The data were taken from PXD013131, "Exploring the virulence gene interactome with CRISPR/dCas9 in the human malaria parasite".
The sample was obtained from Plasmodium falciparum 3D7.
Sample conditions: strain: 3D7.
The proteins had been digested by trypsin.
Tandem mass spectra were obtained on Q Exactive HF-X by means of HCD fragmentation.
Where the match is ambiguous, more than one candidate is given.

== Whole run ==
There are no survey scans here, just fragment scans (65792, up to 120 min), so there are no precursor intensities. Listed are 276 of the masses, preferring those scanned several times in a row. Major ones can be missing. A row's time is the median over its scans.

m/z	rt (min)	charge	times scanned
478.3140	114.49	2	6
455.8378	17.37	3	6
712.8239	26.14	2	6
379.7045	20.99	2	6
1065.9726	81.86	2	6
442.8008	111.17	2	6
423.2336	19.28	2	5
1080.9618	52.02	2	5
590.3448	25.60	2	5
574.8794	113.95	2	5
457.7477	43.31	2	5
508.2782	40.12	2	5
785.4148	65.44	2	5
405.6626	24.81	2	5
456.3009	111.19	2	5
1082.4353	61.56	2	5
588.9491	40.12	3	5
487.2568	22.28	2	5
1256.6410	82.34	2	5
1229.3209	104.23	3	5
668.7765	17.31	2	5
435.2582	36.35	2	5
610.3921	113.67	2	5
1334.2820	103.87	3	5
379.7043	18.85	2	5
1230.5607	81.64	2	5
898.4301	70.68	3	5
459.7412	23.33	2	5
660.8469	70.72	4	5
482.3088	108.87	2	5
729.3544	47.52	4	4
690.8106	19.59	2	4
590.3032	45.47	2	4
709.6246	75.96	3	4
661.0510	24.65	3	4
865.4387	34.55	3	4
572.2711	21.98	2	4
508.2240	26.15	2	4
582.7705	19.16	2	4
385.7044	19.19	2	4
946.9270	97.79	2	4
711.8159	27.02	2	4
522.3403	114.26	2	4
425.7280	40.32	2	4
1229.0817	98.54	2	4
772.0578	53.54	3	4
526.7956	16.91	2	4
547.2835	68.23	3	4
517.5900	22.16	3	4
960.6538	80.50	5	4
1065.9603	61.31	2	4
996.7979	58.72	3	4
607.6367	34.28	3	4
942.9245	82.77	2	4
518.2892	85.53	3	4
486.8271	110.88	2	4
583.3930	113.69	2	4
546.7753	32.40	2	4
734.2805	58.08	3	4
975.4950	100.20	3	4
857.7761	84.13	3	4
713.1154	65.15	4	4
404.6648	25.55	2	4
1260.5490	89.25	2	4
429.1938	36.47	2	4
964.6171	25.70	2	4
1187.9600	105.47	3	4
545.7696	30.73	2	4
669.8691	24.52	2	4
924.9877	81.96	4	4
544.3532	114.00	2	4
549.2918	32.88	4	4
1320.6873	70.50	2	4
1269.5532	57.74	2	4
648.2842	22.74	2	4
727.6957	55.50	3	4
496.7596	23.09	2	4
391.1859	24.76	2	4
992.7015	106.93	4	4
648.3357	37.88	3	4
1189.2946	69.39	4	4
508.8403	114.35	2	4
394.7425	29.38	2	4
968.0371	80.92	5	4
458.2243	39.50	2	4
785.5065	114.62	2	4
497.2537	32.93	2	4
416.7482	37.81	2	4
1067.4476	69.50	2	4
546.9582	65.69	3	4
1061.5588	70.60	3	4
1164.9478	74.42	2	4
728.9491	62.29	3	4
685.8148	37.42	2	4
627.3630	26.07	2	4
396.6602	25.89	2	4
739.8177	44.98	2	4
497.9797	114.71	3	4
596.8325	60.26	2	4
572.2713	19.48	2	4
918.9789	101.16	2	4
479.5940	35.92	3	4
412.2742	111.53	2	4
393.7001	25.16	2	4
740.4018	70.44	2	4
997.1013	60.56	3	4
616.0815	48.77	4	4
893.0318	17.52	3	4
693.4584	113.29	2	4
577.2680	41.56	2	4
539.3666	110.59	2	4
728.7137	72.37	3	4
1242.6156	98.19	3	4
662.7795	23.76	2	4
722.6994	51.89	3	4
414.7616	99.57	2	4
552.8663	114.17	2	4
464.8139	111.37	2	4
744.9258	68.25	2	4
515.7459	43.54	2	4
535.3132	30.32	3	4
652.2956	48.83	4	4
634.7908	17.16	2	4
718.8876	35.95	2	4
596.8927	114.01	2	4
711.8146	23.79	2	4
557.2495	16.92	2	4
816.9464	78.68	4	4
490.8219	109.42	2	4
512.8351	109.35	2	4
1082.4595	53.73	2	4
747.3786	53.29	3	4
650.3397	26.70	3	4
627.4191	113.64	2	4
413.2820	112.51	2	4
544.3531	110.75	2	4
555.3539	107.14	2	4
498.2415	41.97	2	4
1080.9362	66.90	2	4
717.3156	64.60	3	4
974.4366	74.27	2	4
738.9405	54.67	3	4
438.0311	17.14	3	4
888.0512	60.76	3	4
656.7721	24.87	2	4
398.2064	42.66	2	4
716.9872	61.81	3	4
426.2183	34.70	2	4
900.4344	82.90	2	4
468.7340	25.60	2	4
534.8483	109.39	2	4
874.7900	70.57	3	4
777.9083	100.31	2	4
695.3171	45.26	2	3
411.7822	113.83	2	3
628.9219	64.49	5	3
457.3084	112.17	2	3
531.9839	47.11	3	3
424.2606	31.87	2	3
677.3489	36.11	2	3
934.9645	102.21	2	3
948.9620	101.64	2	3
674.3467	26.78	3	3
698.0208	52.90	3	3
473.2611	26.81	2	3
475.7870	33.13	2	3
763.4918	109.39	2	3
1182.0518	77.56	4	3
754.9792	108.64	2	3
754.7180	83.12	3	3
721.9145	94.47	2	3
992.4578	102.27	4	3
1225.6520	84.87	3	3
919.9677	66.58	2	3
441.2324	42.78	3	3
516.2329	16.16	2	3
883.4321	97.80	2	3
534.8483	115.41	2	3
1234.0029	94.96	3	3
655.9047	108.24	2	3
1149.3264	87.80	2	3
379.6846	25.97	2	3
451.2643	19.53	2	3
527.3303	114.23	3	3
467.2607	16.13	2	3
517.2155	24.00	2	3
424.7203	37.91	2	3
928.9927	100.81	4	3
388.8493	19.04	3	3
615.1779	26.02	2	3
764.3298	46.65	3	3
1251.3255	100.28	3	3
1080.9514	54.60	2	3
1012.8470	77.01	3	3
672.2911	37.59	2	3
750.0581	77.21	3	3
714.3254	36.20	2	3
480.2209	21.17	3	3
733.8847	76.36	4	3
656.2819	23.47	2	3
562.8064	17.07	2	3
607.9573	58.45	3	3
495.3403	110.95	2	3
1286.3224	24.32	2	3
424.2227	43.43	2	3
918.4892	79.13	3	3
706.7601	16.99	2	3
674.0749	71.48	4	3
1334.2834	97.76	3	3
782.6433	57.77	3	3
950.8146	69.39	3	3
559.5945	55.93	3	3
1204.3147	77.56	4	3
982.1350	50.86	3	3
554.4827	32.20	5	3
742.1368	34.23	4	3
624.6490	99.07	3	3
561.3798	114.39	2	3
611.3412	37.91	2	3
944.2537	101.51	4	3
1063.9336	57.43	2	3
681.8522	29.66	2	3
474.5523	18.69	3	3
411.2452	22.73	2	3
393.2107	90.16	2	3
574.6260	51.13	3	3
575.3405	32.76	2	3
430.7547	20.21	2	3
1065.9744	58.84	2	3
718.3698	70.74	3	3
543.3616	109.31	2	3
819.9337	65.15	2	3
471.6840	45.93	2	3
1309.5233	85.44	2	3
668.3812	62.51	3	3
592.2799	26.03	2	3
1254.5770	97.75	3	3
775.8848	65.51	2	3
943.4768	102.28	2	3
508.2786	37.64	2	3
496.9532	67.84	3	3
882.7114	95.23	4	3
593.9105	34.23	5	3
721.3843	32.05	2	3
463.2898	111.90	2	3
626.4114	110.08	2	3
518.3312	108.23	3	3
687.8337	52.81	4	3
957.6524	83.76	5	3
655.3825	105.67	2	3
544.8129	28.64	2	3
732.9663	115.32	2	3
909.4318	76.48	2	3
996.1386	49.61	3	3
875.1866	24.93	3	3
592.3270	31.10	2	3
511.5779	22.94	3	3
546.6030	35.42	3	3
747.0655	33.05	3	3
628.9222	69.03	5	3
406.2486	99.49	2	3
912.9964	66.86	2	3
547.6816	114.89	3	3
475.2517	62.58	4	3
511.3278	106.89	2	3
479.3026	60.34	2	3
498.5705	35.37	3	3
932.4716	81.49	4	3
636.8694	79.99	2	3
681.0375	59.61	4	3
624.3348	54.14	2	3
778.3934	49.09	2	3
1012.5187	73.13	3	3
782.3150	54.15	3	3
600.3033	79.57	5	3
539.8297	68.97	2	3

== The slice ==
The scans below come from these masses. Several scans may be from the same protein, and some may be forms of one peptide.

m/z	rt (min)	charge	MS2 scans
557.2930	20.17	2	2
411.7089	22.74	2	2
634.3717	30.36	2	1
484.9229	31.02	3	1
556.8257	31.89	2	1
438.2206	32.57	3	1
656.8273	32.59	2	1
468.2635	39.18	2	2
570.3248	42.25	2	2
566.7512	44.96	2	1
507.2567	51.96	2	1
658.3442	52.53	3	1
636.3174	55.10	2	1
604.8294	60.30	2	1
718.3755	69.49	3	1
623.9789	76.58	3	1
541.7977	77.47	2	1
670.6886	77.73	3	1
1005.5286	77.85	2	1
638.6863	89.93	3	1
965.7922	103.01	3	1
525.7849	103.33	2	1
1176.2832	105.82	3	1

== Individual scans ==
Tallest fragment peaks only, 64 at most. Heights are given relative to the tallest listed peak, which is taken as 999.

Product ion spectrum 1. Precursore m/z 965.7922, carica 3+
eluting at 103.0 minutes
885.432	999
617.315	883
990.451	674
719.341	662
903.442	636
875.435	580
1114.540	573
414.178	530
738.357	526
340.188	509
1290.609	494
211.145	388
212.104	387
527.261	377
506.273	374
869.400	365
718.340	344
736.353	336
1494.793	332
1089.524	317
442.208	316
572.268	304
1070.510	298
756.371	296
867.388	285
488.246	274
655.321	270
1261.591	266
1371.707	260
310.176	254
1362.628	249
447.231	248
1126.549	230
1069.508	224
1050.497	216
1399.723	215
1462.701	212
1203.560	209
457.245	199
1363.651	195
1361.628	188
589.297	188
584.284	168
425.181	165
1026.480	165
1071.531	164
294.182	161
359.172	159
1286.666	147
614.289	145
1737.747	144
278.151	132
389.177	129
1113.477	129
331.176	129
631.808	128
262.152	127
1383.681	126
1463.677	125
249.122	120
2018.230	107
Candidate sequences:
1) [+42.0106]-AYHLGATFPNFTATASNVDGVFDFYK (prob. 99%)
Ion assignments: {"212.104": "internal PN", "249.122": "a2+", "310.176": "y2+", "359.172": "internal FPN", "414.178": "b3+", "457.245": "y3+", "527.261": "b4+", "572.268": "y4+", "584.284": "b5+", "655.321": "b6+", "719.341": "y5+", "738.357": "b7-H2O+", "756.371": "b7+", "875.435": "y7+", "885.432": "b8-H2O+", "903.442": "b8+", "990.451": "y8+", "1070.510": "y19++", "1071.531": "y9-H2O+", "1089.524": "y9+", "1114.540": "b10+", "1203.560": "y10+", "1261.591": "b11+", "1290.609": "y11+", "1361.628": "y12+", "1362.628": "b12+", "1462.701": "y13+"}

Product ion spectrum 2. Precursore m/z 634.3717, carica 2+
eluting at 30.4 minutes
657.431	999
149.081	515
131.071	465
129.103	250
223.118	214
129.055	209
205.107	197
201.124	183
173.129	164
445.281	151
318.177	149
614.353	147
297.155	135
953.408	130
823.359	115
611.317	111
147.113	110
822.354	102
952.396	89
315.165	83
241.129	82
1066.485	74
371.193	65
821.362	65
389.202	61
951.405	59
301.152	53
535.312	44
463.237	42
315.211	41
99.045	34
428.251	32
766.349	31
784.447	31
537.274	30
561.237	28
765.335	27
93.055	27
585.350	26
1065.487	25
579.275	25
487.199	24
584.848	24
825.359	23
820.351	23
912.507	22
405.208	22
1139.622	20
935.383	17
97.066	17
Candidate sequences:
1) KNLQAVPQIEK (prob. 90%)
Ion assignments: {"129.103": "y1-H2O+", "147.113": "y1+", "614.353": "y5+", "784.447": "y7+", "912.507": "y8+", "1139.622": "y10+"}

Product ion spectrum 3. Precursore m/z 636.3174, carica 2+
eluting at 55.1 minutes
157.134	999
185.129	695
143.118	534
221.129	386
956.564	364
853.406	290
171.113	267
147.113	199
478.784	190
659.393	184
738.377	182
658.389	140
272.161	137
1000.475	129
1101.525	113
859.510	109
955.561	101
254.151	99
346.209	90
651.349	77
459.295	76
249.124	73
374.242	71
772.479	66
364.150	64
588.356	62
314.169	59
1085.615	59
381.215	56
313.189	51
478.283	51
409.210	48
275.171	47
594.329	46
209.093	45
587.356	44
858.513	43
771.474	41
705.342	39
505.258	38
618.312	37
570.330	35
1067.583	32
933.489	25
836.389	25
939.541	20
Candidate sequences:
1) GITFDSGGYNLK (prob. 99%)
Ion assignments: {"143.118": "a2+", "147.113": "y1+", "171.113": "b2+", "254.151": "b3-H2O+", "272.161": "b3+", "364.150": "internal TFD", "374.242": "y3+", "594.329": "y5+", "651.349": "y6+", "738.377": "y7+", "853.406": "y8+", "1000.475": "y9+", "1101.525": "y10+"}

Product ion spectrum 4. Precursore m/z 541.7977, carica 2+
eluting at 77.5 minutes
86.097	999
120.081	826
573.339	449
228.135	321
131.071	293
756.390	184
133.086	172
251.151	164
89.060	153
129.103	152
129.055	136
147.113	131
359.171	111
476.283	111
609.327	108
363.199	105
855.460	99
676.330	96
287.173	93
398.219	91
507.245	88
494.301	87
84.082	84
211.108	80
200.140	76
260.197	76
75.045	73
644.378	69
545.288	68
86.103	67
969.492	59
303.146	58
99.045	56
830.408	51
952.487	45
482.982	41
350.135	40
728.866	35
Candidate sequences:
1) INVFDSFLK (prob. 99%)
Ion assignments: {"84.082": "Imm-K-NH3", "86.097": "Imm-L/I", "120.081": "Imm-F", "129.103": "y1-H2O+", "147.113": "y1+", "200.140": "a2+", "211.108": "b2-NH3+", "228.135": "b2+", "260.197": "y2+", "350.135": "internal FDS", "476.283": "y4-H2O+", "494.301": "y4+", "609.327": "y5+", "676.330": "b6+", "756.390": "y6+", "855.460": "y7+", "952.487": "y8-NH3+", "969.492": "y8+"}

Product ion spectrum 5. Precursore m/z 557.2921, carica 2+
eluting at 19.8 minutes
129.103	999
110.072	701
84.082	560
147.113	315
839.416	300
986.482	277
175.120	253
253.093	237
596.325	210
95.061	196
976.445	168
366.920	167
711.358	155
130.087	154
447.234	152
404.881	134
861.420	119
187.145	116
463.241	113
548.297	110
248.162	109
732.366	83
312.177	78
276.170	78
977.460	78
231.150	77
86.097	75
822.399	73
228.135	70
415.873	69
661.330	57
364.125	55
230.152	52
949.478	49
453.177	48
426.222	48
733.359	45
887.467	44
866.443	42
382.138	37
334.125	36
Candidate sequences: none found

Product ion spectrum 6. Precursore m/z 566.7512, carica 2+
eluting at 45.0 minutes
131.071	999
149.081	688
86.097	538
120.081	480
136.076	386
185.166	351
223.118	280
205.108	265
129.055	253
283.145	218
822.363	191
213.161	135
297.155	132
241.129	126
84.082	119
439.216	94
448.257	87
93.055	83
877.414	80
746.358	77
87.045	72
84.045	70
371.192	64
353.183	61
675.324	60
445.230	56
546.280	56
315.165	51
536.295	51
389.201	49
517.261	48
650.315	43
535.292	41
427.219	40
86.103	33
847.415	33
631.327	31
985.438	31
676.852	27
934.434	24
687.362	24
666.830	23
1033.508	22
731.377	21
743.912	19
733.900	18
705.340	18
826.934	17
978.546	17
Candidate sequences:
1) FYGDDSPGFK (prob. 99%)
Ion assignments: {"84.082": "Imm-K-NH3", "120.081": "Imm-F", "136.076": "Imm-Y", "283.145": "a2+", "448.257": "y4+", "535.292": "y5+", "650.315": "y6+", "822.363": "y8+", "985.438": "y9+"}

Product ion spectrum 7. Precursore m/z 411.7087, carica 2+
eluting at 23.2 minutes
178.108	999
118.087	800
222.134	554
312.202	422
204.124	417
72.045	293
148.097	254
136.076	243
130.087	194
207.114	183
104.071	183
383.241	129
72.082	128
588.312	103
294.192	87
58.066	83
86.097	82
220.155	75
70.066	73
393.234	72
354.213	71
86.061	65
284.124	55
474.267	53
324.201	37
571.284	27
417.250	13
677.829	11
Candidate sequences:
1) AYNGIER (prob. 90%)
Ion assignments: {"86.097": "Imm-L/I", "136.076": "Imm-Y", "207.114": "a2+", "417.250": "y3+", "474.267": "y4+", "571.284": "y5-NH3+", "588.312": "y5+"}

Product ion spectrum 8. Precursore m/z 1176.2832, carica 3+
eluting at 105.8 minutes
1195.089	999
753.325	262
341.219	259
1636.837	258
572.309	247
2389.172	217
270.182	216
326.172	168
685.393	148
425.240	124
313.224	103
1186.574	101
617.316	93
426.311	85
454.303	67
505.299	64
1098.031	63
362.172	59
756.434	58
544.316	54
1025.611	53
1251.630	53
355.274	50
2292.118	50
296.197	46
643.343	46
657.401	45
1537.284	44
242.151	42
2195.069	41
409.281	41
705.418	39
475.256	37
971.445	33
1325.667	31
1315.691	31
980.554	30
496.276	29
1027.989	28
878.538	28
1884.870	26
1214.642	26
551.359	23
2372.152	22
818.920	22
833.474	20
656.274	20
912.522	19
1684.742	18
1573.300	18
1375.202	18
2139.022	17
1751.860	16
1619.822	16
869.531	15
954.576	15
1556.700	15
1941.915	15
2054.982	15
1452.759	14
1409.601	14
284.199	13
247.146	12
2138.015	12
Candidate sequences:
1) LGVIAPIDVFIPPGPTGMDPSHTSFFQSLGISTK (prob. 98%)
Ion assignments: {"247.146": "internal VF", "270.182": "b3+", "284.199": "internal VIA", "326.172": "internal PID", "341.219": "internal GVIA", "362.172": "internal DVF", "425.240": "internal PIDV", "426.311": "a5+", "454.303": "b5+", "475.256": "internal IDVF", "505.299": "y5+", "551.359": "b6+", "572.309": "internal PIDVF", "685.393": "internal PIDVFI", "705.418": "y7+", "818.920": "y15++", "833.474": "y8+", "878.538": "b9+", "980.554": "y9+", "1025.611": "b10+", "1098.031": "y21++", "1186.574": "y23-NH3++", "1195.089": "y23++", "1214.642": "y11+", "1251.630": "y24++", "1315.691": "y12+", "1452.759": "y13+", "1537.284": "y29++", "1619.822": "y15-NH3+", "1636.837": "y15+", "1751.860": "y16+", "2138.015": "y20+", "2139.022": "y20+ isotope", "2195.069": "y21+", "2292.118": "y22+", "2372.152": "y23-NH3+", "2389.172": "y23+"}

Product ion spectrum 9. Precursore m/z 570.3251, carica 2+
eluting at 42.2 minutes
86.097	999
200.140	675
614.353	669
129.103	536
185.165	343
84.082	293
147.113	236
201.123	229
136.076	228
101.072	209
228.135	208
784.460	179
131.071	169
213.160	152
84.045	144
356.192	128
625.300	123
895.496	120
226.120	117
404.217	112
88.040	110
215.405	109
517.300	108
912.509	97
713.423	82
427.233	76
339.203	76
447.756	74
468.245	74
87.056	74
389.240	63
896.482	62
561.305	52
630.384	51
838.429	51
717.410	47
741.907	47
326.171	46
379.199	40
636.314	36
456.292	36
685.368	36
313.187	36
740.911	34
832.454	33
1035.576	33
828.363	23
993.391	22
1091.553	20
Against scan 2, this peptide measures about 128.09 Da lighter. Shared peaks include scan 2's y1+, y5+ and y7+.
Candidate sequences:
1) NLQAVPQIEK (prob. 99%)
Ion assignments: {"84.045": "Imm-E-H2O", "84.082": "Imm-K-NH3", "86.097": "Imm-L/I", "87.056": "a1+", "101.072": "Imm-Q", "129.103": "y1-H2O+", "147.113": "y1+", "200.140": "a2+", "226.120": "internal PQ", "228.135": "b2+", "313.187": "internal LQA", "339.203": "internal PQI", "356.192": "b3+", "389.240": "y3+", "427.233": "b4+", "447.756": "y8-H2O++", "468.245": "internal PQIE", "517.300": "y4+", "614.353": "y5+", "713.423": "y6+", "784.460": "y7+", "895.496": "y8-NH3+"}

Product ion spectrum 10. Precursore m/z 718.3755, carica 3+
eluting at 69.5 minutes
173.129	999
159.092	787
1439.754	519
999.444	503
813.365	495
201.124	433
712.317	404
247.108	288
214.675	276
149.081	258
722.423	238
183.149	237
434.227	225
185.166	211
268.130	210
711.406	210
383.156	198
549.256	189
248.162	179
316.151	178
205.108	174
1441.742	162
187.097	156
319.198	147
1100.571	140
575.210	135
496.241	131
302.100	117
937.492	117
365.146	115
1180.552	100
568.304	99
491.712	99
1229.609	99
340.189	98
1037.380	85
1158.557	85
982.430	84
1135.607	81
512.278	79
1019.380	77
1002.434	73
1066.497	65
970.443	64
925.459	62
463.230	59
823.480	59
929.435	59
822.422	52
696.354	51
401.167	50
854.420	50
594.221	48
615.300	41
Candidate sequences:
1) SLDPTSIPIEYNTPIHDIK (prob. 99%)
Ion assignments: {"173.129": "a2+", "201.124": "b2+", "316.151": "b3+", "340.189": "internal PIE", "401.167": "internal DPTS", "463.230": "internal PIHD", "496.241": "b5-H2O+", "512.278": "y4+", "615.300": "y10++", "696.354": "b7-H2O+", "722.423": "y6+", "823.480": "y7+", "937.492": "y8+", "1100.571": "y9+", "1229.609": "y10+", "1439.754": "y12+"}

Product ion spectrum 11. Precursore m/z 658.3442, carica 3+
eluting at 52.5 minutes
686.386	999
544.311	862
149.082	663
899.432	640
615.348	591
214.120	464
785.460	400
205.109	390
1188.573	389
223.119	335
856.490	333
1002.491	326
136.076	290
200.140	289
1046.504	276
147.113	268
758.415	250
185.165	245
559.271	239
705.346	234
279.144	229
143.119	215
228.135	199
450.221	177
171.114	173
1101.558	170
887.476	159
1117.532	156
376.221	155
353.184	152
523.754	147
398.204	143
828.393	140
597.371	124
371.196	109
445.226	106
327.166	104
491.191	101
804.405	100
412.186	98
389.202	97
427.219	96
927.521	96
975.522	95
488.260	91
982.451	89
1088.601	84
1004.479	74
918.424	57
Candidate sequences:
1) KMVENPEAFAAVAAPASAAK (prob. 99%)
Ion assignments: {"143.119": "internal AV-CO", "147.113": "y1+", "171.114": "internal AV", "200.140": "y2-H2O+", "327.166": "internal APAS", "376.221": "y4+", "398.204": "internal PASAA", "412.186": "internal NPEA", "450.221": "b8++", "488.260": "b4+", "523.754": "b9++", "544.311": "y6+", "559.271": "b10++", "615.348": "y7+", "686.386": "y8+", "785.460": "y9+", "828.393": "b7+", "856.490": "y10+", "899.432": "b8+", "927.521": "y11+", "1046.504": "b9+", "1117.532": "b10+", "1188.573": "b11+"}

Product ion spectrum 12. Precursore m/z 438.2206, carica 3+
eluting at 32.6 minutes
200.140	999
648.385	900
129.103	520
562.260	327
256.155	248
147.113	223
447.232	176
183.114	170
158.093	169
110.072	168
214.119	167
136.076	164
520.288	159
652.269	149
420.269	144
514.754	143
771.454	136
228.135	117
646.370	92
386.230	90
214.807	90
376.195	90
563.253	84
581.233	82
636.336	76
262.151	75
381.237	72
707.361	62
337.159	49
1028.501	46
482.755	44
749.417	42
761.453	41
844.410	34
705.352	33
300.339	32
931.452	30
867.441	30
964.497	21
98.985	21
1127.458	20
Candidate sequences:
1) VNAPSHWM[+15.9949]LNK (prob. 90%)
Ion assignments: {"110.072": "Imm-H", "129.103": "y1-H2O+", "147.113": "y1+", "214.119": "b2+", "482.755": "y8-CH4SO++", "514.754": "y8++", "707.361": "y5+", "844.410": "y6+", "931.452": "y7+", "964.497": "y8-CH4SO+", "1028.501": "y8+"}

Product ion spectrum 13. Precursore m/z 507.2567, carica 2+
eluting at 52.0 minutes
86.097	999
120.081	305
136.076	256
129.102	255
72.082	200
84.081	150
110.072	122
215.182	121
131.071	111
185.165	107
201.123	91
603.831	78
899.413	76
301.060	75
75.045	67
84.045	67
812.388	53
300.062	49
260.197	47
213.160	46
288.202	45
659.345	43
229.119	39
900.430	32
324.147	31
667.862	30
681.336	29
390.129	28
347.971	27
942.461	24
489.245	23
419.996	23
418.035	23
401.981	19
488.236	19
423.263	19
Candidate sequences:
1) LSMEEYIK picked at isotope +1 (prob. 85%)
Ion assignments: {"84.045": "Imm-E-H2O", "84.081": "Imm-K-NH3", "86.097": "Imm-L/I", "129.102": "y1-H2O+", "136.076": "Imm-Y", "201.123": "b2+", "260.197": "y2+", "423.263": "y3+", "681.336": "y5+", "812.388": "y6+", "899.413": "y7+"}

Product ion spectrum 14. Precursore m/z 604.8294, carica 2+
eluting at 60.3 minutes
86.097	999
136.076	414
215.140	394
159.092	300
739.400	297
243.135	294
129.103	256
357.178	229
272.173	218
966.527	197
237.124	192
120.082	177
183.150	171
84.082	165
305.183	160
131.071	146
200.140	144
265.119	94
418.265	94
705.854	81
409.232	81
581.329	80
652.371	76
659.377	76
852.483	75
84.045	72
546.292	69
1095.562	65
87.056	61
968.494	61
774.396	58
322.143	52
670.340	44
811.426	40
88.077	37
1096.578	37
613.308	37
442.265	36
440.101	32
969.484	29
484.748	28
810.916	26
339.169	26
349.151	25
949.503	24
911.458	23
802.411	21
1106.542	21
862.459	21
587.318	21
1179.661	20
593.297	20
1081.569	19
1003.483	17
Candidate sequences:
1) IENISAYLTGK (prob. 99%)
Ion assignments: {"84.045": "Imm-E-H2O", "84.082": "Imm-K-NH3", "86.097": "Imm-L/I", "87.056": "Imm-N", "129.103": "y1-H2O+", "136.076": "Imm-Y", "215.140": "a2+", "243.135": "b2+", "305.183": "y3+", "322.143": "internal SAY", "339.169": "b3-H2O+", "357.178": "b3+", "418.265": "y4+", "581.329": "y5+", "652.371": "y6+", "739.400": "y7+", "852.483": "y8+", "949.503": "y9-NH3+", "966.527": "y9+", "1095.562": "y10+"}

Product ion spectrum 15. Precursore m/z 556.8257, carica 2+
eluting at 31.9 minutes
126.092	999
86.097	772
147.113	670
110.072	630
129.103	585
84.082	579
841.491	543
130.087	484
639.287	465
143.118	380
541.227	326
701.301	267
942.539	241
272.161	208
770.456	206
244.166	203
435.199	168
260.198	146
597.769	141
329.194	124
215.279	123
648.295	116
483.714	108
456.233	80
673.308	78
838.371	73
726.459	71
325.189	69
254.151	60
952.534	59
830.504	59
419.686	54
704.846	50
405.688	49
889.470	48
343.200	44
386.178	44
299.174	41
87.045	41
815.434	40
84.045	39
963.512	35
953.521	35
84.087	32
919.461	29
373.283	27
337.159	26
Candidate sequences: unknown

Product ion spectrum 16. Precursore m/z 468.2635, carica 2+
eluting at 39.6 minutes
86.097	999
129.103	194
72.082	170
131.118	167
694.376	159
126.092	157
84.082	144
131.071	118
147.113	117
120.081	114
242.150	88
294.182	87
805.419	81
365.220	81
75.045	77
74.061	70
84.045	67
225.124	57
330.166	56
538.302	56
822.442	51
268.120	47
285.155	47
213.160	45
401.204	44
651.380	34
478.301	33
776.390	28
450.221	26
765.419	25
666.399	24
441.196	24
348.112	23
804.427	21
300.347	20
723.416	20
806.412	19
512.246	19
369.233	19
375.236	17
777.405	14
Candidate sequences:
1) IQSEIAFK (prob. 99%)
Ion assignments: {"84.045": "Imm-E-H2O", "84.082": "Imm-K-NH3", "86.097": "Imm-L/I", "120.081": "Imm-F", "129.103": "y1-H2O+", "147.113": "y1+", "225.124": "b2-NH3+", "242.150": "b2+", "294.182": "y2+", "330.166": "internal SEI", "365.220": "y3+", "401.204": "internal SEIA", "441.196": "b4-NH3+", "478.301": "y4+", "694.376": "y6+", "804.427": "y7-H2O+", "805.419": "y7-NH3+", "822.442": "y7+"}

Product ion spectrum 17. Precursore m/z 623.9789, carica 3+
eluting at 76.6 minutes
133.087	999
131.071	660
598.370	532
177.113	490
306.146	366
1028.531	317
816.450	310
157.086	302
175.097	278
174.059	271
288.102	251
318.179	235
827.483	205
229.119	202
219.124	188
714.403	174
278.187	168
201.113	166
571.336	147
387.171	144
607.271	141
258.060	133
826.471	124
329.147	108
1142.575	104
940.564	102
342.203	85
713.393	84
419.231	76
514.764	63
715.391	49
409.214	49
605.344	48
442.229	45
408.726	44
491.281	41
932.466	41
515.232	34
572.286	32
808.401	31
Candidate sequences:
1) [+42.0106]-MNVDLLNPDPVEESKK (prob. 90%)
Ion assignments: {"174.059": "b1+", "288.102": "b2+", "387.171": "b3+", "408.726": "y7++", "491.281": "y4+", "514.764": "y9++", "816.450": "y7+", "1028.531": "y9+", "1142.575": "y10+"}

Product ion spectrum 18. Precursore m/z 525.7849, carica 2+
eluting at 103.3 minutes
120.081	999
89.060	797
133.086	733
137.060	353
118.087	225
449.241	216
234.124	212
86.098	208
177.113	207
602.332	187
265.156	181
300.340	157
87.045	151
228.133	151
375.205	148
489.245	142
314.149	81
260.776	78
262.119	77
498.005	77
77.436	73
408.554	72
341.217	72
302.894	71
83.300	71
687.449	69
Candidate sequences:
1) NFLNIPSFV (prob. 99%)
Ion assignments: {"86.098": "Imm-L/I", "118.087": "y1+", "120.081": "Imm-F", "228.133": "internal LN", "234.124": "a2+", "262.119": "b2+", "265.156": "y2+", "341.217": "internal LNI", "375.205": "b3+", "449.241": "y4+", "489.245": "b4+", "602.332": "b5+"}

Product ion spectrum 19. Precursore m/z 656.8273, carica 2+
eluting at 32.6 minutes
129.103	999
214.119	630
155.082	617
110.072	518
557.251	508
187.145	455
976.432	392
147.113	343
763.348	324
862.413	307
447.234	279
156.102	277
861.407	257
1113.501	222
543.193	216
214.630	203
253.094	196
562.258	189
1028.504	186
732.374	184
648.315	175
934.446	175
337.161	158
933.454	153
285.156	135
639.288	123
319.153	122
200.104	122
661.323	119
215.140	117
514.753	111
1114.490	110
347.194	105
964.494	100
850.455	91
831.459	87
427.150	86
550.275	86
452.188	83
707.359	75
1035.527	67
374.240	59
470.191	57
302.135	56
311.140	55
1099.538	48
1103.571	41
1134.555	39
Same neutral mass as scan 12, in a different charge state and at about the same time. Shared peaks include scan 12's b2+, y1+, y5+, y8+ and y8++.
Candidate sequences:
1) VNAPSHWM[+15.9949]LNK (prob. 98%)
Ion assignments: {"110.072": "Imm-H", "129.103": "y1-H2O+", "147.113": "y1+", "214.119": "b2+", "285.156": "b3+", "374.240": "y3+", "514.753": "y8++", "550.275": "y9++", "648.315": "p-NH3++", "707.359": "y5+", "1028.504": "y8+", "1099.538": "y9+"}

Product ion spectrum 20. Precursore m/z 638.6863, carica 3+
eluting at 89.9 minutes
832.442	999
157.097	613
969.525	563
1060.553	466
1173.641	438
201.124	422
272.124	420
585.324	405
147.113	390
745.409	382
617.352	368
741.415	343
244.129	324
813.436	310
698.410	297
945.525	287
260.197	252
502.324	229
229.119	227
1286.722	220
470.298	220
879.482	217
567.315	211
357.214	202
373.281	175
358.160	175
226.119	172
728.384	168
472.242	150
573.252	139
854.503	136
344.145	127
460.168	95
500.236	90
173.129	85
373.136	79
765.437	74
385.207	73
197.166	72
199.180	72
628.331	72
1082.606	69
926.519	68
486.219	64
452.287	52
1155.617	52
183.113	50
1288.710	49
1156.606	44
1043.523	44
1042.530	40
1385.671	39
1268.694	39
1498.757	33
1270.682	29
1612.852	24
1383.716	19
Candidate sequences:
1) GVDLDKLLDLSQDELIK (prob. 99%)
Ion assignments: {"147.113": "y1+", "157.097": "b2+", "173.129": "internal LS-CO", "183.113": "internal LS-H2O", "201.124": "internal LS", "229.119": "internal DL", "244.129": "a3+", "260.197": "y2+", "272.124": "b3+", "344.145": "internal DLD", "357.214": "a4+", "358.160": "internal DEL", "373.136": "internal QDE", "373.281": "y3+", "385.207": "b4+", "460.168": "internal SQDE", "470.298": "internal LDKL", "472.242": "a5+", "486.219": "internal QDEL", "500.236": "b5+", "502.324": "y4+", "585.324": "b11++", "617.352": "y5+", "628.331": "b6+", "728.384": "y6-NH3+", "741.415": "b7+", "745.409": "y6+", "832.442": "y7+", "854.503": "b8+", "879.482": "y15++", "945.525": "y8+", "969.525": "b9+", "1043.523": "y9-NH3+", "1060.553": "y9+", "1082.606": "b10+", "1155.617": "y10-H2O+", "1156.606": "y10-NH3+", "1173.641": "y10+", "1286.722": "y11+"}

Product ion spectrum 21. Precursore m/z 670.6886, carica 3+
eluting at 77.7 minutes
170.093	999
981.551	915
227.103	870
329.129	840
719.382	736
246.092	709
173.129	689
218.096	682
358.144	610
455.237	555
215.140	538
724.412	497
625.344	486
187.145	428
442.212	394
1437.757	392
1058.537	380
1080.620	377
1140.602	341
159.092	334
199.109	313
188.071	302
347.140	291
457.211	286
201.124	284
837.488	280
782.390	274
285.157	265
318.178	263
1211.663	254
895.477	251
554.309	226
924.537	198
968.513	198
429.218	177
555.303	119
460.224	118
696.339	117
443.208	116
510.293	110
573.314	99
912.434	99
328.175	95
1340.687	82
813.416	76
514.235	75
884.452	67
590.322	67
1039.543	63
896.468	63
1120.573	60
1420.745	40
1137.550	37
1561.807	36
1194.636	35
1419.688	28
Candidate sequences:
1) NMTIIPEMVGSIVAVHNGK (prob. 99%)
Ion assignments: {"173.129": "internal SI-CO", "187.145": "internal TI-CO", "199.109": "internal PE-CO", "201.124": "internal SI", "215.140": "internal TI", "218.096": "a2+", "227.103": "internal PE", "246.092": "b2+", "318.178": "y3+", "329.129": "b3-H2O+", "347.140": "b3+", "358.144": "internal PEM", "442.212": "b4-H2O+", "455.237": "y4+", "457.211": "internal PEMV", "460.224": "b4+", "514.235": "internal PEMVG", "554.309": "y5+", "555.303": "b5-H2O+", "573.314": "b5+", "625.344": "y6+", "719.382": "y14++", "724.412": "y7+", "912.434": "b8-H2O+", "924.537": "y9+", "981.551": "y10+", "1080.620": "y11+", "1194.636": "y12-NH3+", "1211.663": "y12+", "1437.757": "y14+"}

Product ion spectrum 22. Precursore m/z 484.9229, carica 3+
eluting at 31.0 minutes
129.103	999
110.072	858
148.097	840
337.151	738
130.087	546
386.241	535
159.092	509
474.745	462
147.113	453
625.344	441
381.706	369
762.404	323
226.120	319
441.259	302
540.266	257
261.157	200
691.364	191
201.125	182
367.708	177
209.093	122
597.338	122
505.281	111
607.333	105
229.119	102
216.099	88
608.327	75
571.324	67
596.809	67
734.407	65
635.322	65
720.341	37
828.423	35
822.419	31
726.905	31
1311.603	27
Candidate sequences:
1) RVNAPSHWMLNK (prob. 99%)
Ion assignments: {"110.072": "Imm-H", "129.103": "y1-H2O+", "130.087": "y1-NH3+", "147.113": "y1+", "159.092": "Imm-W", "261.157": "y2+", "381.706": "b7++", "441.259": "b4+", "474.745": "b8++", "505.281": "y4+", "540.266": "b9++", "596.809": "b10++", "607.333": "b6-H2O+", "625.344": "b6+", "691.364": "y5+", "734.407": "a7+", "762.404": "b7+", "828.423": "y6+"}

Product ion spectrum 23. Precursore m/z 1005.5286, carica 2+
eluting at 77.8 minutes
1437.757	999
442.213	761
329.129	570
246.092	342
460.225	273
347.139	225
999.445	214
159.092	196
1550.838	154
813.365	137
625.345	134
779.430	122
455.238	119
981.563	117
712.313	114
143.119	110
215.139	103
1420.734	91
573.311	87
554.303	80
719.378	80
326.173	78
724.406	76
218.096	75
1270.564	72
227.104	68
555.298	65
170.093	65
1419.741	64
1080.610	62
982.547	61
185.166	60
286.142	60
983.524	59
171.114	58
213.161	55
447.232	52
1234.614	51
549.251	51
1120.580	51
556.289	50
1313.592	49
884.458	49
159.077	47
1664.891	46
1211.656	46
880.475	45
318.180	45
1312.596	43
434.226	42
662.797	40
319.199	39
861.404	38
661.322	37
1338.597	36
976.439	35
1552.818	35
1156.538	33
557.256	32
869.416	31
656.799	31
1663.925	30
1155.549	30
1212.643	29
The same neutral mass as scan 21, at another charge and at about the same time. Shared peaks include scan 21's y5+, y6+, y7+, y10+, y11+, y12+, y14+ and y14++.
Candidate sequences:
1) NMTIIPEMVGSIVAVHNGK (prob. 99%)
Ion assignments: {"143.119": "internal VA-CO", "171.114": "internal VA", "185.166": "internal IV-CO", "213.161": "internal IV", "215.139": "internal TI", "218.096": "a2+", "227.104": "internal PE", "246.092": "b2+", "318.180": "y3+", "329.129": "b3-H2O+", "347.139": "b3+", "442.213": "b4-H2O+", "455.238": "y4+", "460.225": "b4+", "554.303": "y5+", "555.298": "b5-H2O+", "556.289": "b5-NH3+", "573.311": "b5+", "625.345": "y6+", "719.378": "y14++", "724.406": "y7+", "981.563": "y10+", "1080.610": "y11+", "1155.549": "b11-H2O+", "1156.538": "b11-NH3+", "1211.656": "y12+", "1419.741": "y14-H2O+", "1420.734": "y14-NH3+", "1437.757": "y14+", "1550.838": "y15+", "1663.925": "y16+"}

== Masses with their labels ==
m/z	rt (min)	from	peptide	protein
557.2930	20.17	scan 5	no label	-
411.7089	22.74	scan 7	AYNGIER	Replication protein A1, small (Q8I3A1)
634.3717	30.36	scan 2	KNLQAVPQIEK	60S acidic ribosomal protein P0 (Q8II61)
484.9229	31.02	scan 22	RVNAPSHWMLNK	40S ribosomal protein S4 (Q8IIU8)
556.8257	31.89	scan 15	no label	-
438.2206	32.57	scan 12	VNAPSHWM[+15.9949]LNK	40S ribosomal protein S4 (Q8IIU8)
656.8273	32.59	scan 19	VNAPSHWM[+15.9949]LNK	40S ribosomal protein S4 (Q8IIU8)
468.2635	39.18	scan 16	IQSEIAFK	SF-assemblin, putative (Q8ILD3)
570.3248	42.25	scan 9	NLQAVPQIEK	60S acidic ribosomal protein P0 (Q8II61)
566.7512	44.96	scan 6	FYGDDSPGFK	Protein transport protein Sec61 subunit beta (C0H4W6)
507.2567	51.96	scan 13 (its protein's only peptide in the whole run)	LSMEEYIK picked at isotope +1	ubiquitinyl hydrolase 1 (Q8I5F0) (rests on one peptide)
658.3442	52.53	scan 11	KMVENPEAFAAVAAPASAAK	60S acidic ribosomal protein P0 (Q8II61)
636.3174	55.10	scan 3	GITFDSGGYNLK	LAP
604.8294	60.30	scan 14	IENISAYLTGK	SF-assemblin, putative (Q8ILD3)
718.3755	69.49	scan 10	SLDPTSIPIEYNTPIHDIK	LAP
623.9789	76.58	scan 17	[+42.0106]-MNVDLLNPDPVEESKK	40S ribosomal protein S27 (Q8IEN2)
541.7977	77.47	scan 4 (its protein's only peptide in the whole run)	INVFDSFLK	VFT protein (C6KSR6) (rests on one peptide)
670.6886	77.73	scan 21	NMTIIPEMVGSIVAVHNGK	40S ribosomal protein S19 (C0H5C2)
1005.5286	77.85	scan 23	NMTIIPEMVGSIVAVHNGK	40S ribosomal protein S19 (C0H5C2)
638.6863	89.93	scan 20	GVDLDKLLDLSQDELIK	40S ribosomal protein S19 (C0H5C2)
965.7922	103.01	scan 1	[+42.0106]-AYHLGATFPNFTATASNVDGVFDFYK	1-CysPxn
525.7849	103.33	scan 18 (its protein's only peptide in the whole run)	NFLNIPSFV	Nucleolar protein Nop52, putative (Q8I2K4) (rests on one peptide)
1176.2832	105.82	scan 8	LGVIAPIDVFIPPGPTGMDPSHTSFFQSLGISTK	60S acidic ribosomal protein P0 (Q8II61)

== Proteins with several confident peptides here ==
- Scans 2, 8, 9 and 11: 4 peptides of 60S acidic ribosomal protein P0 (PF3D7_1130200, Q8II61). These scans cover residues 67-77, 113-146 and 267-286 of its 316 residues.
- Scans 3 and 10: 2 peptides of Leucine aminopeptidase (LAP, Q8IL11). These scans cover residues 93-111 and 375-386 of its 605 residues.
- Scans 12, 19 and 22: 2 peptides of 40S ribosomal protein S4 (PF3D7_1105400, Q8IIU8). These scans cover residues 11-22 of its 261 residues.
- Scans 14 and 16: 2 peptides of SF-assemblin, putative (PF3D7_1432900, Q8ILD3). These scans cover residues 174-192 of its 269 residues.
- Scans 20, 21 and 23: 2 peptides of 40S ribosomal protein S19 (PF3D7_1317800, C0H5C2). These scans cover residues 19-35 and 82-100 of its 145 residues.